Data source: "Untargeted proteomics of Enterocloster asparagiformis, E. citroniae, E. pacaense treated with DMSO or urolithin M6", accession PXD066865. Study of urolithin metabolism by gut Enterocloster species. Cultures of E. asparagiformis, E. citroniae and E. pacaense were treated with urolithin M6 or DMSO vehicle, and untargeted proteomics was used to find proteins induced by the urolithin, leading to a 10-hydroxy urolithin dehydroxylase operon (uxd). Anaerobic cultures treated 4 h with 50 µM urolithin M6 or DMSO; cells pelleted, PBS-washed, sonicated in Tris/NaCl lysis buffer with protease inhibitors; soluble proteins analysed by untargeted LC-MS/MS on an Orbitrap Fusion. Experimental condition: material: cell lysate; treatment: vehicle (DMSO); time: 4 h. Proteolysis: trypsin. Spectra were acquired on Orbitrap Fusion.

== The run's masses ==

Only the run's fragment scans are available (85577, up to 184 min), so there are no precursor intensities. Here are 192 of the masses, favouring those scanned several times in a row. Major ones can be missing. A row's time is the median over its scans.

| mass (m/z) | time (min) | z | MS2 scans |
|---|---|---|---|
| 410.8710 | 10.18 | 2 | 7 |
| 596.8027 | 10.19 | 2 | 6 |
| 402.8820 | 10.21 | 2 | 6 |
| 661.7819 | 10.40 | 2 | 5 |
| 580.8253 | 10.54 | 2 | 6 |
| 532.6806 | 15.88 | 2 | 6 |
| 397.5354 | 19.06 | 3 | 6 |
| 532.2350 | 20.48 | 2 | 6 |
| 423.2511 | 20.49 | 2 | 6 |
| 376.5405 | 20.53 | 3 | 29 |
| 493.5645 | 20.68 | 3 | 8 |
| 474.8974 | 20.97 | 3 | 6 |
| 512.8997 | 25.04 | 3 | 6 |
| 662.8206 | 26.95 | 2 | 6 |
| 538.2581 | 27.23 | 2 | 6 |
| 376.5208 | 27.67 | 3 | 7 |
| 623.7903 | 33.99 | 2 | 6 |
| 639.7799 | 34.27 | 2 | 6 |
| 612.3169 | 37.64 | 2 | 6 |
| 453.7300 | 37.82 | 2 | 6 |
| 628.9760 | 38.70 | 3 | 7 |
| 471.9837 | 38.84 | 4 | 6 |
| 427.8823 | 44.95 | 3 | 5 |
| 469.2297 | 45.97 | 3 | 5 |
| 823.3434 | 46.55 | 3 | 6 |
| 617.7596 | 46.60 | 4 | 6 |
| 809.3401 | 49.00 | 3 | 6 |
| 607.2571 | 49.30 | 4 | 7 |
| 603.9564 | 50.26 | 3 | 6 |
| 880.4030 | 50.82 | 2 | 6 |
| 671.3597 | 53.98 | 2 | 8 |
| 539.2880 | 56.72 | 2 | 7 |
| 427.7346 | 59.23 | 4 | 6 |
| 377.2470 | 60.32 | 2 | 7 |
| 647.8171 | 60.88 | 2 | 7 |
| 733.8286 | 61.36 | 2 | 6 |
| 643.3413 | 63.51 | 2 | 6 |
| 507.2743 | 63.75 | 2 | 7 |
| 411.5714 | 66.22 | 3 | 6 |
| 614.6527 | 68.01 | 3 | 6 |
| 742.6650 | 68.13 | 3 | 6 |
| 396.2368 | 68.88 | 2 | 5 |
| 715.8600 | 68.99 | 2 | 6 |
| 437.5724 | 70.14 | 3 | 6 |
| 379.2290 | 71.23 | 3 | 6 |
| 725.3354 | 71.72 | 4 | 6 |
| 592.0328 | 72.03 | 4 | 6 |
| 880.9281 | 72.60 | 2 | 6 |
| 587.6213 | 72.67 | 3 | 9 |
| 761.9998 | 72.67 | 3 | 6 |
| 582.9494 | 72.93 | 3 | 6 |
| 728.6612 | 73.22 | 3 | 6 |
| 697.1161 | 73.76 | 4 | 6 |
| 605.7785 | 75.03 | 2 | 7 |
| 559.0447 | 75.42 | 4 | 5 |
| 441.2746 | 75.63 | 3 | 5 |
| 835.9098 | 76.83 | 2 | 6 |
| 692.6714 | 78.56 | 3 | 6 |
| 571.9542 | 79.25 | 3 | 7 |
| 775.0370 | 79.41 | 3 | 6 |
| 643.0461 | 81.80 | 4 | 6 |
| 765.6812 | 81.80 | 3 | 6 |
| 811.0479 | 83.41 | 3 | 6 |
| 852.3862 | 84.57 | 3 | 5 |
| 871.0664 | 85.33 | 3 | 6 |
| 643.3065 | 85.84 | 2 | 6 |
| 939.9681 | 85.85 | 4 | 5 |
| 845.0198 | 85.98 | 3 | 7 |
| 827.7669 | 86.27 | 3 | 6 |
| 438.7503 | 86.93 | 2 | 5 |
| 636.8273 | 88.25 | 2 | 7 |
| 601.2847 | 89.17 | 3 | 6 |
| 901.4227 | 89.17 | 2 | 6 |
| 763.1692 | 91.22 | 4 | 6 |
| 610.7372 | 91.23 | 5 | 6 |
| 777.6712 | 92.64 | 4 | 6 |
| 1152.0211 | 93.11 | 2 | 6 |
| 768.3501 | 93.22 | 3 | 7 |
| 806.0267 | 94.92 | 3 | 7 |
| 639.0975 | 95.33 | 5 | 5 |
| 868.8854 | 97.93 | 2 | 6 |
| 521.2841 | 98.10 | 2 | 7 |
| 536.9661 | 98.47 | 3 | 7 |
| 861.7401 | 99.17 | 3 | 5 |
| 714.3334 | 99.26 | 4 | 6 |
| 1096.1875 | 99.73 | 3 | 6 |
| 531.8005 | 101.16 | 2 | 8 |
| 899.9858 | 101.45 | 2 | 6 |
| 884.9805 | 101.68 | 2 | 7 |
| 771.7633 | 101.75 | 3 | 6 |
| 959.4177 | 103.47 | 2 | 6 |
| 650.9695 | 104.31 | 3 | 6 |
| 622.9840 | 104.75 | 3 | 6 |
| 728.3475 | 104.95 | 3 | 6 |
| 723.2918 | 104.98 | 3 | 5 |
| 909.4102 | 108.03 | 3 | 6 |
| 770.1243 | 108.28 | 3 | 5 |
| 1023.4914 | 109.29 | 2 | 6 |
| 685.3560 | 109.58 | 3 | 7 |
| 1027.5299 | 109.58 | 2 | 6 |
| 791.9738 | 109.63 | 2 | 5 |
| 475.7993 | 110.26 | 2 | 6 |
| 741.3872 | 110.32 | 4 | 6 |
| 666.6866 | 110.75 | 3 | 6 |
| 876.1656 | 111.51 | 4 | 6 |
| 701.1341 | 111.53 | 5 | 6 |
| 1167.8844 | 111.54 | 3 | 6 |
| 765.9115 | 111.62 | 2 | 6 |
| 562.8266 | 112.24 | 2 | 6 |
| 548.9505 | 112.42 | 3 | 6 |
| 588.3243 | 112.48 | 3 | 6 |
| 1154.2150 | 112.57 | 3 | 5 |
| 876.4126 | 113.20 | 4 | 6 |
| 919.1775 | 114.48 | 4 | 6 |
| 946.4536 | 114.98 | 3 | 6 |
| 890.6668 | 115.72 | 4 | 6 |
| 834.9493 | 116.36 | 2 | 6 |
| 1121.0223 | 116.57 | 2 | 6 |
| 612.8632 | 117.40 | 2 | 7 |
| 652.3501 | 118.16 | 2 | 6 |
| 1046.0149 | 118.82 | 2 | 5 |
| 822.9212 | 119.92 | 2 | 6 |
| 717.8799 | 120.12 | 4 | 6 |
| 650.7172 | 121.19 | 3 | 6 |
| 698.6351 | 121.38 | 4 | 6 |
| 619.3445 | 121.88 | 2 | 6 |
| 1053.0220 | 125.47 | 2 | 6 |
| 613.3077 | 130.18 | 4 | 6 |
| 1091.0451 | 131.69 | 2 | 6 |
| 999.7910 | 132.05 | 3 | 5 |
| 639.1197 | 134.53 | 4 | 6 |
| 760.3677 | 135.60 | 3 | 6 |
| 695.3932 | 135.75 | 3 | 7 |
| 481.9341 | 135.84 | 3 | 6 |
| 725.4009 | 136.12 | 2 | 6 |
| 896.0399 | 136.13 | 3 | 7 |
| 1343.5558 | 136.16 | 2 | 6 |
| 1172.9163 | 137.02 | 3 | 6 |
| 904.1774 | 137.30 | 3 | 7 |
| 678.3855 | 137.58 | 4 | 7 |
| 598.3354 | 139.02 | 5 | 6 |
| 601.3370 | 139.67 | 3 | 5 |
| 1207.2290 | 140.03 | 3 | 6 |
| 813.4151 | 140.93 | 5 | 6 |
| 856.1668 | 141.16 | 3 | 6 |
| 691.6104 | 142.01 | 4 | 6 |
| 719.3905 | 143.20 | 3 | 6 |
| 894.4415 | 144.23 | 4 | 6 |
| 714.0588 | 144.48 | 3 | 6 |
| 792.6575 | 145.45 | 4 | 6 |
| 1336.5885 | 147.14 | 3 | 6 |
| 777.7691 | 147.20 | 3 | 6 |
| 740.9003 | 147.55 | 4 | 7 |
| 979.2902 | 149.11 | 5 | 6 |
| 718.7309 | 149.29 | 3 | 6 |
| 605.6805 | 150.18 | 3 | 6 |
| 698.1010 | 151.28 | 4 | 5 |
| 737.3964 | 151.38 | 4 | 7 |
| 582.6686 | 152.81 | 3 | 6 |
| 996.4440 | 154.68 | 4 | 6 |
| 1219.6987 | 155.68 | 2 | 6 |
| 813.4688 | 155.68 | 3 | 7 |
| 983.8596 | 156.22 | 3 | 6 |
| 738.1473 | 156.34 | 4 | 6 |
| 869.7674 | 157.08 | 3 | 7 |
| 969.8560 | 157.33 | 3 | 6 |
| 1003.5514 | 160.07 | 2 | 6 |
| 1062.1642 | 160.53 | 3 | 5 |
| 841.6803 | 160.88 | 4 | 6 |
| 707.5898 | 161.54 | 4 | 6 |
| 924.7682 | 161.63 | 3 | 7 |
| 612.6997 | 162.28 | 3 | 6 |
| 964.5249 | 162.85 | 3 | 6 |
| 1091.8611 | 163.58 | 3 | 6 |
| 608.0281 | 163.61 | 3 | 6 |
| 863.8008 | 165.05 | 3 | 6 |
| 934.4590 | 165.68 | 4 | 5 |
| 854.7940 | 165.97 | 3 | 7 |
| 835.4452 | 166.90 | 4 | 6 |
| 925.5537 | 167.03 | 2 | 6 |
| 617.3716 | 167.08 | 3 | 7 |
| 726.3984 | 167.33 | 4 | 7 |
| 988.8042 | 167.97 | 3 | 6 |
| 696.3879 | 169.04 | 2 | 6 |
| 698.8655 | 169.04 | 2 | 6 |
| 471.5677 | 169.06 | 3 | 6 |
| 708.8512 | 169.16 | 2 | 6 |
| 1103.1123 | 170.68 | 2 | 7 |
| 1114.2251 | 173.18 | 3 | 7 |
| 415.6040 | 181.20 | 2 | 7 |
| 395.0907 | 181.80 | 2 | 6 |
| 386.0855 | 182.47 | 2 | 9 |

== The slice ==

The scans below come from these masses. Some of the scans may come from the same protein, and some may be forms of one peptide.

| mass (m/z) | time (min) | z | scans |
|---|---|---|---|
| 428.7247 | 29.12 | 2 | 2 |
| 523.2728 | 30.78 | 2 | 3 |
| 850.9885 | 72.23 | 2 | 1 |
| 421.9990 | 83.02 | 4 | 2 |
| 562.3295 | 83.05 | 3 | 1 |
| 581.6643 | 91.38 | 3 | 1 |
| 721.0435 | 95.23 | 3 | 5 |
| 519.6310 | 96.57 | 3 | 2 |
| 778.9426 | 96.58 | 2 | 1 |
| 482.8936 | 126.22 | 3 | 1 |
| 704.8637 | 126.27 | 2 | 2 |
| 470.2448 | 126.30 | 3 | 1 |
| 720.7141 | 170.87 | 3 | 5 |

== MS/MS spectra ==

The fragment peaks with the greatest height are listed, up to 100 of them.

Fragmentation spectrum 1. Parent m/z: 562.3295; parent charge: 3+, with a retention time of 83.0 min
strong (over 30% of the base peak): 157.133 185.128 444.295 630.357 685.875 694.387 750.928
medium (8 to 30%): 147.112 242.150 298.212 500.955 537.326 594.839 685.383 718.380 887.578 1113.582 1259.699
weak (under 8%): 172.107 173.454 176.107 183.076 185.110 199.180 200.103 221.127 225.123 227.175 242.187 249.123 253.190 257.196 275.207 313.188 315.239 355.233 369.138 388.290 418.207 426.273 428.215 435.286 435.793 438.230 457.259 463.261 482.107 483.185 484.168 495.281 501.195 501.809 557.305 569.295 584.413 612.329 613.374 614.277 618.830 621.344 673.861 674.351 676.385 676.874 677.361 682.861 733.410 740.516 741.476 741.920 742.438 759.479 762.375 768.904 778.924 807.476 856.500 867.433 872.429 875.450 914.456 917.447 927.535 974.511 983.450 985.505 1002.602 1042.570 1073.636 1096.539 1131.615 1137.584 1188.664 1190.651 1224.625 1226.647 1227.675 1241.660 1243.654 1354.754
Top candidate: ALLQADADFRPVLKK, 99%
Peaks accounted for:
147.11 y1
157.13 a2
172.11 internal-QA-CO
185.13 b2
199.18 internal-LL-CO
200.10 internal-QA
227.18 internal-LL
242.15 internal-LQ
242.19 internal-LK
257.20 y2-H2O
275.21 y2
298.21 b3
313.19 internal-LQA
355.23 internal-LLQ
388.29 y3
426.27 b4
428.22 internal-LQAD
444.30 y7 2+
463.26 y12 3+
500.96 y13 3+
501.81 y8 2+
537.33 y9 2+
584.41 y5
594.84 y10 2+
612.33 b6
621.34 y11-H2O 2+
630.36 y11 2+
685.38 y12-H2O 2+
685.88 y12-NH3 2+
694.39 y12 2+
740.52 y6
741.92 y13-H2O 2+
750.93 y13 2+
807.48 y14 2+
887.58 y7
1002.60 y8
1073.64 y9
1188.66 y10
1259.70 y11
Probably mixed in: FTAQVYVLTKDEGGR [z=3] - b2 249.12, y4 418.21, y7 762.38, y8 875.45, y10 1137.58

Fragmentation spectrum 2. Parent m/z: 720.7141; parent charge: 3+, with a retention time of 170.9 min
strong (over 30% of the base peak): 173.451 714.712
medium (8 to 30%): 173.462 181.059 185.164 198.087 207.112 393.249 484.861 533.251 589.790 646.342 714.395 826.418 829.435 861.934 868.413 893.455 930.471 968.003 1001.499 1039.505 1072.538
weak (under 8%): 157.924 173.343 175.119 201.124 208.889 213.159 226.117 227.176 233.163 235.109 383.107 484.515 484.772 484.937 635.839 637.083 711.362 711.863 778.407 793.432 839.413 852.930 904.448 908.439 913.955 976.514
Top candidate: QPLVATETTDKFDVQVNVR, 85% or other, 15%
Peaks accounted for:
175.12 y1
226.12 b2
711.36 y12 2+
711.86 y12 2+ 13C
714.71 precursor-H2O 3+
826.42 y14 2+
829.44 y7
852.93 y15-H2O 2+
861.93 y15 2+
968.00 y17 2+
976.51 y8
1039.51 b10-NH3

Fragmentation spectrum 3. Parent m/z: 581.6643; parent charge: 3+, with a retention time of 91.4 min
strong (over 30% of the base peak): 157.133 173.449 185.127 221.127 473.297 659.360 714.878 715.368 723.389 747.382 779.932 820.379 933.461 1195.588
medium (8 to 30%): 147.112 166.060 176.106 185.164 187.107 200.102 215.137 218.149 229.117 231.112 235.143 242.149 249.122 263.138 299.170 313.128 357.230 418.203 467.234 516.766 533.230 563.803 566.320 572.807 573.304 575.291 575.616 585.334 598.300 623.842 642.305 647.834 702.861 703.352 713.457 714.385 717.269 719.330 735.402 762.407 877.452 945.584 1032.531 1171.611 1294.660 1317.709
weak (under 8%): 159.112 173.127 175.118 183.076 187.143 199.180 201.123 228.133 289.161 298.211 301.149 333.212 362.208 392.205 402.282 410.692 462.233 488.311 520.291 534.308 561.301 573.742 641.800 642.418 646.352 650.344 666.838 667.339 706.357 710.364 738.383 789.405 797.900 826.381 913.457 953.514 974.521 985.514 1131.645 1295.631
Against scan 1, the neutral mass is about 58.00 Da heavier. Shared peaks include that scan's b2, b3 and y1. Shifted by that mass, divided by the ion's charge: that scan's y2 to 333.21, y5 to 642.42, y7 to 945.58, y7 2+ to 473.30, y9 to 1131.65.
Top candidate: ALLQADADFRPVLK(+58.01)K, 65% or ALLQADADFRPVLKK(+58.01), 5% or other, 30%
Same sequence; the site is what is uncertain.
Peaks accounted for (best match):
147.11 y1
157.13 a2
185.13 b2
215.14 y3-NH3 2+
298.21 b3
333.21 y2
473.30 y7 2+
520.29 y13 3+
623.84 y10 2+
642.42 y5
659.36 y11 2+
714.39 y12-H2O 2+
714.88 y12-NH3 2+
723.39 y12 2+
779.93 y13 2+
945.58 y7
1131.65 y9
1317.71 y11

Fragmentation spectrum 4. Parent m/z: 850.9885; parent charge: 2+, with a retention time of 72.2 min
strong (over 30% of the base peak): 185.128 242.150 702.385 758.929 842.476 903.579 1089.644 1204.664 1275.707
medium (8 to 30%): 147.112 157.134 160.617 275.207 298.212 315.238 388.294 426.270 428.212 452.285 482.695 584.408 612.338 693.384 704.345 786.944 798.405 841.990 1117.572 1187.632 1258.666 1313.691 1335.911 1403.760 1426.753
Top candidate: ALLQADADYRPVLKK, 99%
Peaks accounted for:
147.11 y1
157.13 a2
185.13 b2
242.15 internal-LQ
275.21 y2
298.21 b3
388.29 y3
426.27 b4
428.21 internal-LQAD
452.29 y7 2+
584.41 y5
612.34 b6
693.38 y12-H2O 2+
702.39 y12 2+
758.93 y13 2+
798.41 b8
841.99 precursor-H2O 2+
842.48 precursor-NH3 2+
903.58 y7
1089.64 y9
1117.57 b10
1187.63 y10-NH3
1204.66 y10
1258.67 y11-NH3
1275.71 y11
1313.69 b12
1403.76 y12
1426.75 b13

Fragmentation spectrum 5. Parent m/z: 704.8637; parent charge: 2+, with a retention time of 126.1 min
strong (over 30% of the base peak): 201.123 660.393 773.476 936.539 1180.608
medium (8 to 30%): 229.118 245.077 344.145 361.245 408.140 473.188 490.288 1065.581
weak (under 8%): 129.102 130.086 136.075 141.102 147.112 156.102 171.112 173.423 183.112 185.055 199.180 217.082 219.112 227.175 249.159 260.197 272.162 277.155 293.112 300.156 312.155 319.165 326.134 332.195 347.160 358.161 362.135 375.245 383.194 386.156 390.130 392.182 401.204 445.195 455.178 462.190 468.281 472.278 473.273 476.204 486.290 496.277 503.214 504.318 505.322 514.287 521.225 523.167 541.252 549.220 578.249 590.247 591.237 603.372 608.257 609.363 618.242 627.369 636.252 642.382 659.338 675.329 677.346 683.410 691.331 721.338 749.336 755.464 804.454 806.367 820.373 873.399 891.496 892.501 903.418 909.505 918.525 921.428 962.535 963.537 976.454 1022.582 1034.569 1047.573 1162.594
Top candidate: DIDEYLGLETLK, 99%
Peaks accounted for:
129.10 y1-H2O
130.09 y1-NH3
136.08 immonium Y
147.11 y1
171.11 internal-LG
201.12 a2
217.08 internal-DE-CO
229.12 b2
245.08 internal-DE
249.16 internal-YL-CO
260.20 y2
277.16 internal-YL
293.11 internal-EY
300.16 internal-GLE
326.13 b3-H2O
344.15 b3
358.16 internal-IDE
361.25 y3
390.13 internal-DEY-H2O
401.20 internal-GLET
408.14 internal-DEY
445.20 a4
455.18 b4-H2O
472.28 y4-H2O
473.19 b4
490.29 y4
521.23 internal-IDEY
603.37 y5
608.26 a5
618.24 b5-H2O
636.25 b5
642.38 y6-H2O
660.39 y6
721.34 a6
749.34 b6
755.46 y7-H2O
773.48 y7
918.53 y8-H2O
936.54 y8
1047.57 y9-H2O
1065.58 y9
1162.59 y10-H2O
1180.61 y10

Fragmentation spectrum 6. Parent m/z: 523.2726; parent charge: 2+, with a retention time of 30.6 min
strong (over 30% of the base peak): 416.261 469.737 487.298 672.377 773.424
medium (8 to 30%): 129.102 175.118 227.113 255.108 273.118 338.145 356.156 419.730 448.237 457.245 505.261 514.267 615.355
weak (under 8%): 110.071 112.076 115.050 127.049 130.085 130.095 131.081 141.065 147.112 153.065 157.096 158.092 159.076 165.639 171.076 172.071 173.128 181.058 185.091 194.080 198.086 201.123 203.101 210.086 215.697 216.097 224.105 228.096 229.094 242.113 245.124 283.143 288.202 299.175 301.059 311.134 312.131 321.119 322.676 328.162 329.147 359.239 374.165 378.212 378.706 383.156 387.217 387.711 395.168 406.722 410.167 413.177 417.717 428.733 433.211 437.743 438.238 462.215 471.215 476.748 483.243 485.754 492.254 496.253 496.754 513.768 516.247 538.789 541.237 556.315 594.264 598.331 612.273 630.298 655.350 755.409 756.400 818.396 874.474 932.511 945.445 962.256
Top candidate: GGGTTGQAGAIR, 99%
Peaks accounted for:
115.05 b2
131.08 internal-GT-CO
141.07 internal-GT-H2O
158.09 y1-NH3
159.08 internal-GT
172.07 b3
175.12 y1
185.09 internal-TT-H2O
198.09 internal-GGT-H2O
203.10 internal-TT
216.10 internal-GGT
245.12 a4
255.11 b4-H2O
273.12 b4
288.20 y2
328.16 internal-QAGA
356.16 b5-H2O
359.24 y3
374.17 b5
378.21 y8-H2O 2+
378.71 y8-NH3 2+
387.22 y8 2+
413.18 b6-H2O
416.26 y4
428.73 y9-H2O 2+
437.74 y9 2+
457.25 y10-H2O 2+
485.75 y11-H2O 2+
487.30 y5
514.27 precursor-H2O 2+
541.24 b7-H2O
598.33 y6-NH3
612.27 b8-H2O
615.36 y6
655.35 y7-NH3
672.38 y7
755.41 y8-H2O
756.40 y8-NH3
773.42 y8
874.47 y9

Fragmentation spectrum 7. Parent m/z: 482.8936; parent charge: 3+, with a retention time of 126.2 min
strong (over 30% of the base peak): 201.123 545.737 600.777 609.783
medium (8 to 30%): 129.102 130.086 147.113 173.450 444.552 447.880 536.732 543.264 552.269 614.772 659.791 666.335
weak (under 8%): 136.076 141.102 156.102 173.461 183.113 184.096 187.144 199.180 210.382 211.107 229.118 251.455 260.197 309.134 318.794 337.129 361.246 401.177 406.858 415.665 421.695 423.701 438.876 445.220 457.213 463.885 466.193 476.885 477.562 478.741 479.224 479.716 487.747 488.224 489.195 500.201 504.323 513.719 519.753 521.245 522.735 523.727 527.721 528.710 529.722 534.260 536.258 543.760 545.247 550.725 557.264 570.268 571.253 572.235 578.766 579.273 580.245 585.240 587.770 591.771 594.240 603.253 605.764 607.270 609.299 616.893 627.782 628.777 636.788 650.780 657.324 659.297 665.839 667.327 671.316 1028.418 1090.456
Relative to scan 5, this peptide measures about 37.95 Da heavier. Recurring here: scan 5's b2, y1, y2 and y3.
Top candidate: DIDEYLGLETLK, carrying a calcium ion in place of two protons (+37.947 Da) at an undetermined site, 90%
Peaks accounted for:
129.10 y1-H2O
130.09 y1-NH3
136.08 immonium Y
147.11 y1
201.12 a2
211.11 b2-H2O
229.12 b2
260.20 y2
361.25 y3
406.86 y10 3+
444.55 y11 3+
478.74 y8-H2O 2+
487.75 y8 2+
543.26 y9-H2O 2+
543.76 y9-NH3 2+
552.27 y9 2+
600.78 y10-H2O 2+
609.78 y10 2+
657.32 y11-H2O 2+

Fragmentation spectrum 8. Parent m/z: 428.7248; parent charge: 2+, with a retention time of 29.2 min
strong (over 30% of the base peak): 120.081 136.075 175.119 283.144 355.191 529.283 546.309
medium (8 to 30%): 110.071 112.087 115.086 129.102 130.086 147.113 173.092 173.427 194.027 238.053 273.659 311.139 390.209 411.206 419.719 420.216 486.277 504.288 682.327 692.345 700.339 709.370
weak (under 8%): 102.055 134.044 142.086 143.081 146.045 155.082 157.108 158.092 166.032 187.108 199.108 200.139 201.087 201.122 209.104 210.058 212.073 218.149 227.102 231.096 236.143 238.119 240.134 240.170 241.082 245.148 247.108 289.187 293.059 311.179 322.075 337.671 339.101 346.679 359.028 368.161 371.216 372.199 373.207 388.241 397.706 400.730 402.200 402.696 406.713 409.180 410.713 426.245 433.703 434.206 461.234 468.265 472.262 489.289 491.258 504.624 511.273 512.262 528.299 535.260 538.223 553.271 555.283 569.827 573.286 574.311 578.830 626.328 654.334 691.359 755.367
Top candidate: FYGTGRR, 95%
Peaks accounted for:
112.09 immonium R-NH3
120.08 immonium F
136.08 immonium Y
157.11 y1-H2O
158.09 y1-NH3
175.12 y1
236.14 y4-H2O 2+
245.15 y4 2+
273.66 y5 2+
283.14 a2
311.14 b2
346.68 y6-NH3 2+
355.19 y6 2+
368.16 b3
371.22 y3-NH3
372.20 internal-GTGR
388.24 y3
419.72 precursor-H2O 2+
420.22 precursor-NH3 2+
472.26 y4-NH3
489.29 y4
528.30 y5-H2O
529.28 y5-NH3
546.31 y5
654.33 a6
682.33 b6
691.36 y6-H2O
692.35 y6-NH3
709.37 y6

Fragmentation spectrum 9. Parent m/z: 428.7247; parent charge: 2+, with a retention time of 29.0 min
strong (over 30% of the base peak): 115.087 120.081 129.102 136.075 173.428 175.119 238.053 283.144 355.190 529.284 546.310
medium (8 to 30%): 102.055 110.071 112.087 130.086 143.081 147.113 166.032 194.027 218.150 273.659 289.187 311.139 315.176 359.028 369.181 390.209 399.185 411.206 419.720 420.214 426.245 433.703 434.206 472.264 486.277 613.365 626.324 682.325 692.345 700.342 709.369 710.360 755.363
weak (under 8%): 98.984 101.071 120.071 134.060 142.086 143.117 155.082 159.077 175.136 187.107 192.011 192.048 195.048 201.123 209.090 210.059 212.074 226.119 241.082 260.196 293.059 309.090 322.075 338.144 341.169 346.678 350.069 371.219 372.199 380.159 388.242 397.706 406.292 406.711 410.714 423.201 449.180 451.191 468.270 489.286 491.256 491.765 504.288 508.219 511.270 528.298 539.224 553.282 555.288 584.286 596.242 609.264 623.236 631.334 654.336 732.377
Same precursor as scan 8 and at about the same time. Recurring here: scan 8's b6, y1, y3, y4, y5, y5 2+, y6 and y6 2+.
Top candidate: FYGTGRR, 90%
Peaks accounted for:
112.09 immonium R-NH3
120.08 immonium F
136.08 immonium Y
159.08 internal-GT
175.12 y1
273.66 y5 2+
283.14 a2
311.14 b2
315.18 internal-TGR
346.68 y6-NH3 2+
355.19 y6 2+
372.20 internal-GTGR
388.24 y3
419.72 precursor-H2O 2+
420.21 precursor-NH3 2+
472.26 y4-NH3
489.29 y4
508.22 b5-H2O
528.30 y5-H2O
529.28 y5-NH3
546.31 y5
654.34 a6
682.33 b6
692.35 y6-NH3
709.37 y6

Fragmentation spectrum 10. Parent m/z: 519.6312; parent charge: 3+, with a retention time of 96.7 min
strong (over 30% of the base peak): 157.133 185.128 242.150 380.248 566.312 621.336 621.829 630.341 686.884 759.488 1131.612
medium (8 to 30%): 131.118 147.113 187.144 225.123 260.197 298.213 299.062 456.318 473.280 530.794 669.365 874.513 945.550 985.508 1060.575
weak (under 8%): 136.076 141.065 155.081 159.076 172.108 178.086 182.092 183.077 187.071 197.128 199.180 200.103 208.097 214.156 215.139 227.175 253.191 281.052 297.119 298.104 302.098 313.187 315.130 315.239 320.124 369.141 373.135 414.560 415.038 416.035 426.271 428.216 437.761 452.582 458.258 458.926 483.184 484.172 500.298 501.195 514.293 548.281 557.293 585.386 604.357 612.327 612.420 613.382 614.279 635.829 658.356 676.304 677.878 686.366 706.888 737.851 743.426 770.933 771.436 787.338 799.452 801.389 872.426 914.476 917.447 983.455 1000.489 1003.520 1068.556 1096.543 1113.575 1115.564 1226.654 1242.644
Compared with scan 1, the neutral mass is about 128.09 Da lighter. The peaks in common include that scan's b2, b3, b4 and y1. Shifted by that mass, divided by the ion's charge: scan 1's y3 to 260.20 (y2 here), y5 to 456.32 (y4 here), y6 to 612.42 (y5 here), y7 to 759.49 (y6 here), y7 2+ to 380.25 (y6 2+ here).
Top candidate: ALLQADADFRPVLK, 99%
Peaks accounted for:
147.11 y1
157.13 a2
159.08 internal-AD-CO
172.11 internal-QA-CO
185.13 b2
187.07 internal-AD
197.13 internal-PV
199.18 internal-LL-CO
200.10 internal-QA
214.16 internal-LQ-CO
227.18 internal-LL
242.15 internal-LQ
260.20 y2
298.21 b3
302.10 internal-DAD
313.19 internal-LQA
315.13 internal-QAD
373.14 internal-ADAD
380.25 y6 2+
426.27 b4
428.22 internal-LQAD
437.76 y7 2+
456.32 y4
458.26 y12 3+
473.28 y8 2+
500.30 internal-FRPV
530.79 y9 2+
566.31 y10 2+
612.42 y5
621.34 y11-H2O 2+
621.83 y11-NH3 2+
630.34 y11 2+
677.88 y12-H2O 2+
686.88 y12 2+
743.43 y13 2+
759.49 y6
874.51 y7
945.55 y8
1060.58 y9
1131.61 y10
1242.64 y11-NH3

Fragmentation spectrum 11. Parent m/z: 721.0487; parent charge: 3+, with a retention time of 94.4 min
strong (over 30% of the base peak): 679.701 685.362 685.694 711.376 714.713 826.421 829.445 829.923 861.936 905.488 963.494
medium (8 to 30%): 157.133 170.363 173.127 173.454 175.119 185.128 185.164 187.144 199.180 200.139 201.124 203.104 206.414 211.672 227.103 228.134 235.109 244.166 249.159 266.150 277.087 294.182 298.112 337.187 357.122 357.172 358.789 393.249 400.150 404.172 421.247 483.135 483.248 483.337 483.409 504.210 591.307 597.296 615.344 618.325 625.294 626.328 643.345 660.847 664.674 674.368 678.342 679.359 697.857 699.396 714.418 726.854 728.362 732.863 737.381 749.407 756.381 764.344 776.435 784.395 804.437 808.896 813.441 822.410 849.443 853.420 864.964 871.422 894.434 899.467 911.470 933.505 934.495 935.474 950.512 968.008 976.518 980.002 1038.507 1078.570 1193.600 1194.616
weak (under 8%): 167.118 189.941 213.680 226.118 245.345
Top candidate: QPLVATETTDKFDVQVNVR picked at isotope +1, 99%
Peaks accounted for:
175.12 y1
226.12 b2
421.25 b4-NH3
660.85 y11 2+
711.38 y12 2+
714.42 y6
714.71 precursor-H2O 3+
826.42 y14 2+
829.45 y7
853.42 y15-NH3 2+
861.94 y15 2+
911.47 y16 2+
968.01 y17 2+
976.52 y8
1038.51 b10-H2O

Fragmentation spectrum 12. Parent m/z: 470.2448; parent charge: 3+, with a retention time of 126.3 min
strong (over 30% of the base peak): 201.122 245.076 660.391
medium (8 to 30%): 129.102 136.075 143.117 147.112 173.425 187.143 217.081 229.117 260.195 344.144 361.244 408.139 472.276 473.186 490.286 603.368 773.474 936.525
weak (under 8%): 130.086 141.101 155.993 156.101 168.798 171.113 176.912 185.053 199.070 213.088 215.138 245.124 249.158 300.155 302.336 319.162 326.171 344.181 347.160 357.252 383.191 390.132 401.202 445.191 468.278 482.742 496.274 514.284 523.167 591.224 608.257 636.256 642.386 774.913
The same neutral mass as scan 5, at another charge and at about the same time. The peaks in common include scan 5's b4, y1, y2, y3, y4, y5, y6 and y7.
Top candidate: DIDEYLGLETLK, 99%
Peaks accounted for:
129.10 y1-H2O
130.09 y1-NH3
136.08 immonium Y
143.12 internal-LG-CO
147.11 y1
171.11 internal-LG
187.14 internal-TL-CO
201.12 a2
215.14 internal-TL
217.08 internal-DE-CO
229.12 b2
245.08 internal-DE
260.20 y2
300.16 internal-GLE
326.17 internal-LET-H2O
344.14 b3
344.18 internal-LET
361.24 y3
401.20 internal-GLET
408.14 internal-DEY
445.19 a4
472.28 y4-H2O
473.19 b4
490.29 y4
603.37 y5
660.39 y6
773.47 y7

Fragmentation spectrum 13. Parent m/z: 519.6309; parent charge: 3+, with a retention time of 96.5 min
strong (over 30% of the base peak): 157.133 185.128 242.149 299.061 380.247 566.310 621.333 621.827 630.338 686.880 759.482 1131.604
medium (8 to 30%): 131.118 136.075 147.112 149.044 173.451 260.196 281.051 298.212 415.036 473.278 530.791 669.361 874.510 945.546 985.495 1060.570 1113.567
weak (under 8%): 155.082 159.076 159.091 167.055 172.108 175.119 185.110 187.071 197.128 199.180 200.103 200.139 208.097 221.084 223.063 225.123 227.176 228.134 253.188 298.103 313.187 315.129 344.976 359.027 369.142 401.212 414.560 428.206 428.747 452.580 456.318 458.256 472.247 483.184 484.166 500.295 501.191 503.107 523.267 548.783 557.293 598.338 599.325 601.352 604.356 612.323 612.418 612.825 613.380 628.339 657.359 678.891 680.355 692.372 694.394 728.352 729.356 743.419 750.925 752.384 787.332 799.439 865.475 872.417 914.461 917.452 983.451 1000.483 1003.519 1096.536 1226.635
Same precursor as scan 10 and at about the same time. The peaks in common include that scan's y9, y9 2+, y10, y10 2+, y11 2+, y12 2+, y12 3+ and y13 2+.
Top candidate: ALLQADADFRPVLK, 99%
Peaks accounted for:
147.11 y1
157.13 a2
159.08 internal-AD-CO
172.11 internal-QA-CO
185.13 b2
187.07 internal-AD
197.13 internal-PV
199.18 internal-LL-CO
200.10 internal-QA
227.18 internal-LL
242.15 internal-LQ
260.20 y2
298.21 b3
313.19 internal-LQA
315.13 internal-QAD
380.25 y6 2+
456.32 y4
458.26 y12 3+
473.28 y8 2+
500.30 internal-FRPV
530.79 y9 2+
566.31 y10 2+
612.42 y5
621.33 y11-H2O 2+
621.83 y11-NH3 2+
630.34 y11 2+
686.88 y12 2+
743.42 y13 2+
759.48 y6
874.51 y7
945.55 y8
1060.57 y9
1131.60 y10

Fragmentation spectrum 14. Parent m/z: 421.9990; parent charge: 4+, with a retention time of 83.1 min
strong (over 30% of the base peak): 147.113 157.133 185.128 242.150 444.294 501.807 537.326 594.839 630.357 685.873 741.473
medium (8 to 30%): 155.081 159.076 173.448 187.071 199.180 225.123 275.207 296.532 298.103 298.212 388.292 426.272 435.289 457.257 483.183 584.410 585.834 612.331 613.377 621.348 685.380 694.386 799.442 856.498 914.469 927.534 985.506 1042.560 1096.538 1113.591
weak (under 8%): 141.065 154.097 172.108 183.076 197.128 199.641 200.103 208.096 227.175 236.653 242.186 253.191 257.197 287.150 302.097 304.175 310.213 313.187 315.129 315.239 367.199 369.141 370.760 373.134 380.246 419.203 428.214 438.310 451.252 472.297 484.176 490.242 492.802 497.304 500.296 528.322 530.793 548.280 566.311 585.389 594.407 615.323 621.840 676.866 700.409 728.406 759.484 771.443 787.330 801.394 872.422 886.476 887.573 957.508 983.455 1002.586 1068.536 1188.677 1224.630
Same neutral mass as scan 1, at another charge and at about the same time. Shared peaks include that scan's y7, y7 2+, y8 2+, y9 2+, y10, y10 2+, y11 2+ and y12 2+.
Top candidate: ALLQADADFRPVLKK, 99%
Peaks accounted for:
147.11 y1
157.13 a2
159.08 internal-AD-CO
172.11 internal-QA-CO
185.13 b2
187.07 internal-AD
197.13 internal-PV
199.18 internal-LL-CO
200.10 internal-QA
227.18 internal-LL
242.15 internal-LQ
242.19 internal-LK
257.20 y2-H2O
275.21 y2
296.53 y7 3+
298.21 b3
302.10 internal-DAD
304.18 internal-FR
310.21 internal-PVL
313.19 internal-LQA
315.13 internal-QAD
370.76 y6 2+
373.13 internal-ADAD
388.29 y3
419.20 internal-DFR
426.27 b4
428.21 internal-LQAD
438.31 internal-PVLK
444.29 y7 2+
490.24 internal-ADFR
492.80 y8-H2O 2+
497.30 b5
500.30 internal-FRPV
501.81 y8 2+
528.32 y9-H2O 2+
537.33 y9 2+
584.41 y5
585.83 y10-H2O 2+
594.84 y10 2+
612.33 b6
621.35 y11-H2O 2+
621.84 y11-NH3 2+
630.36 y11 2+
685.38 y12-H2O 2+
685.87 y12-NH3 2+
694.39 y12 2+
887.57 y7
1188.68 y10

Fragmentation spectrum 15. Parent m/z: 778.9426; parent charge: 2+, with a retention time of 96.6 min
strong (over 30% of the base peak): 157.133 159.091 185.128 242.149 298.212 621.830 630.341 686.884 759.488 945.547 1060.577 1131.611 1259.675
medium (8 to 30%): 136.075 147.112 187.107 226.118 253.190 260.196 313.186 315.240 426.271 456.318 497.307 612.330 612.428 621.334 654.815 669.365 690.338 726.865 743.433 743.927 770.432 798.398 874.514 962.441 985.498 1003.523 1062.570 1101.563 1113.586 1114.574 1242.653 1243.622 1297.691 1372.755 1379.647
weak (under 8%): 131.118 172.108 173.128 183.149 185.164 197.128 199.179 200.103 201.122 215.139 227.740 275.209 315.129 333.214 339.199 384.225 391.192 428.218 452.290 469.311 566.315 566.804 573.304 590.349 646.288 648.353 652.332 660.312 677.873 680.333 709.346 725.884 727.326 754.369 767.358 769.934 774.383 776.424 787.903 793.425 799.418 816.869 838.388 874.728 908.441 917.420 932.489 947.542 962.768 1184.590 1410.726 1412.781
The same neutral mass as scan 13, in a different charge state and at about the same time. The peaks in common include that scan's y7, y8, y9, y10, y10 2+, y11 2+, y12 2+ and y13 2+.
Top candidate: ALLQADADFRPVLK, 99%
Peaks accounted for:
147.11 y1
157.13 a2
172.11 internal-QA-CO
185.13 b2
197.13 internal-PV
200.10 internal-QA
242.15 internal-LQ
260.20 y2
298.21 b3
313.19 internal-LQA
315.13 internal-QAD
426.27 b4
456.32 y4
469.31 a5
497.31 b5
566.32 y10 2+
612.33 b6
621.33 y11-H2O 2+
621.83 y11-NH3 2+
630.34 y11 2+
677.87 y12-H2O 2+
686.88 y12 2+
743.43 y13 2+
759.49 y6
769.93 precursor-H2O 2+
770.43 precursor-NH3 2+
798.40 b8
874.51 y7
945.55 y8
1060.58 y9
1101.56 b10
1114.57 y10-NH3
1131.61 y10
1242.65 y11-NH3
1259.68 y11
1297.69 b12
1372.76 y12

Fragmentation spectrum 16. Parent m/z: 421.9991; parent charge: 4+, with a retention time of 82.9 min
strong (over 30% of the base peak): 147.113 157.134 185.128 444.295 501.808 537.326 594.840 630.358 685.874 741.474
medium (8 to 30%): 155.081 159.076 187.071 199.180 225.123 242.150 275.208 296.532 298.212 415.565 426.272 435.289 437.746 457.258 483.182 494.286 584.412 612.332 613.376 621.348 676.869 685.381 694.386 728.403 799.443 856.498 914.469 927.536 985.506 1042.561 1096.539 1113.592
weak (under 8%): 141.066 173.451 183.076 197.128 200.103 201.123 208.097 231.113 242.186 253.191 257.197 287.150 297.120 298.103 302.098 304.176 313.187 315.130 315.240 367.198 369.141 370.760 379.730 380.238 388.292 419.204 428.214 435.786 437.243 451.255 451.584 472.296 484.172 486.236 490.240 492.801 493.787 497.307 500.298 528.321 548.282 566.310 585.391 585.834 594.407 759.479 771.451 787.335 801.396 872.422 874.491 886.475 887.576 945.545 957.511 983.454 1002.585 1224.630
Same precursor as scan 14 and at about the same time. Shared peaks include scan 14's y7, y7 2+, y7 3+, y8 2+, y9 2+, y10 2+, y11 2+ and y12 2+.
Top candidate: ALLQADADFRPVLKK, 99%
Peaks accounted for:
147.11 y1
157.13 a2
159.08 internal-AD-CO
185.13 b2
187.07 internal-AD
197.13 internal-PV
200.10 internal-QA
242.15 internal-LQ
242.19 internal-LK
257.20 y2-H2O
275.21 y2
296.53 y7 3+
298.21 b3
302.10 internal-DAD
304.18 internal-FR
313.19 internal-LQA
315.13 internal-QAD
370.76 y6 2+
388.29 y3
419.20 internal-DFR
426.27 b4
428.21 internal-LQAD
435.79 y7-NH3 2+
444.30 y7 2+
490.24 internal-ADFR
492.80 y8-H2O 2+
497.31 b5
500.30 internal-FRPV
501.81 y8 2+
528.32 y9-H2O 2+
537.33 y9 2+
584.41 y5
585.83 y10-H2O 2+
594.84 y10 2+
612.33 b6
621.35 y11-H2O 2+
630.36 y11 2+
685.38 y12-H2O 2+
685.87 y12-NH3 2+
694.39 y12 2+
887.58 y7

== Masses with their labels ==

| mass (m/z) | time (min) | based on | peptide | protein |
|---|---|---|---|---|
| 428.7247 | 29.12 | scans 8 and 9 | FYGTGRR | rpsI |
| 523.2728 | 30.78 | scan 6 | GGGTTGQAGAIR | rpsI |
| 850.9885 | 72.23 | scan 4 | ALLQADADYRPVLKK | rpsI |
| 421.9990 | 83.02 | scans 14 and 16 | ALLQADADFRPVLKK | a variant or close relative of rpsI |
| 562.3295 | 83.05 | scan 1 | ALLQADADFRPVLKK | a variant or close relative of rpsI |
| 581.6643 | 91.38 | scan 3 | ALLQADADFRPVLK(+58.01)K (uncertain) | a variant or close relative of rpsI, if the peptide is right |
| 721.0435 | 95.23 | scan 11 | QPLVATETTDKFDVQVNVR picked at isotope +1 | rpsI |
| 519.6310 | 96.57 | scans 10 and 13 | ALLQADADFRPVLK | a variant or close relative of rpsI |
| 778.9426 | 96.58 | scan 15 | ALLQADADFRPVLK | a variant or close relative of rpsI |
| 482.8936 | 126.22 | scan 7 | DIDEYLGLETLK with a calcium ion in place of two protons (+37.947 Da) (unlocalised) | rpsI |
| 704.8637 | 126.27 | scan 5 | DIDEYLGLETLK | rpsI |
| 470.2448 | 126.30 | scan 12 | DIDEYLGLETLK | rpsI |
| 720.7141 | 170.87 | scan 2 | QPLVATETTDKFDVQVNVR | rpsI |

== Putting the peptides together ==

- Scans 1, 2, 4, 5, 6, 7, 8, 9, 10, 11, 12, 13, 14, 15 and 16: 7 peptides of Small ribosomal subunit protein uS9 (rpsI, A0A3E2V909, Enterocloster citroniae) or of its close relatives. Scan 3 may belong here too.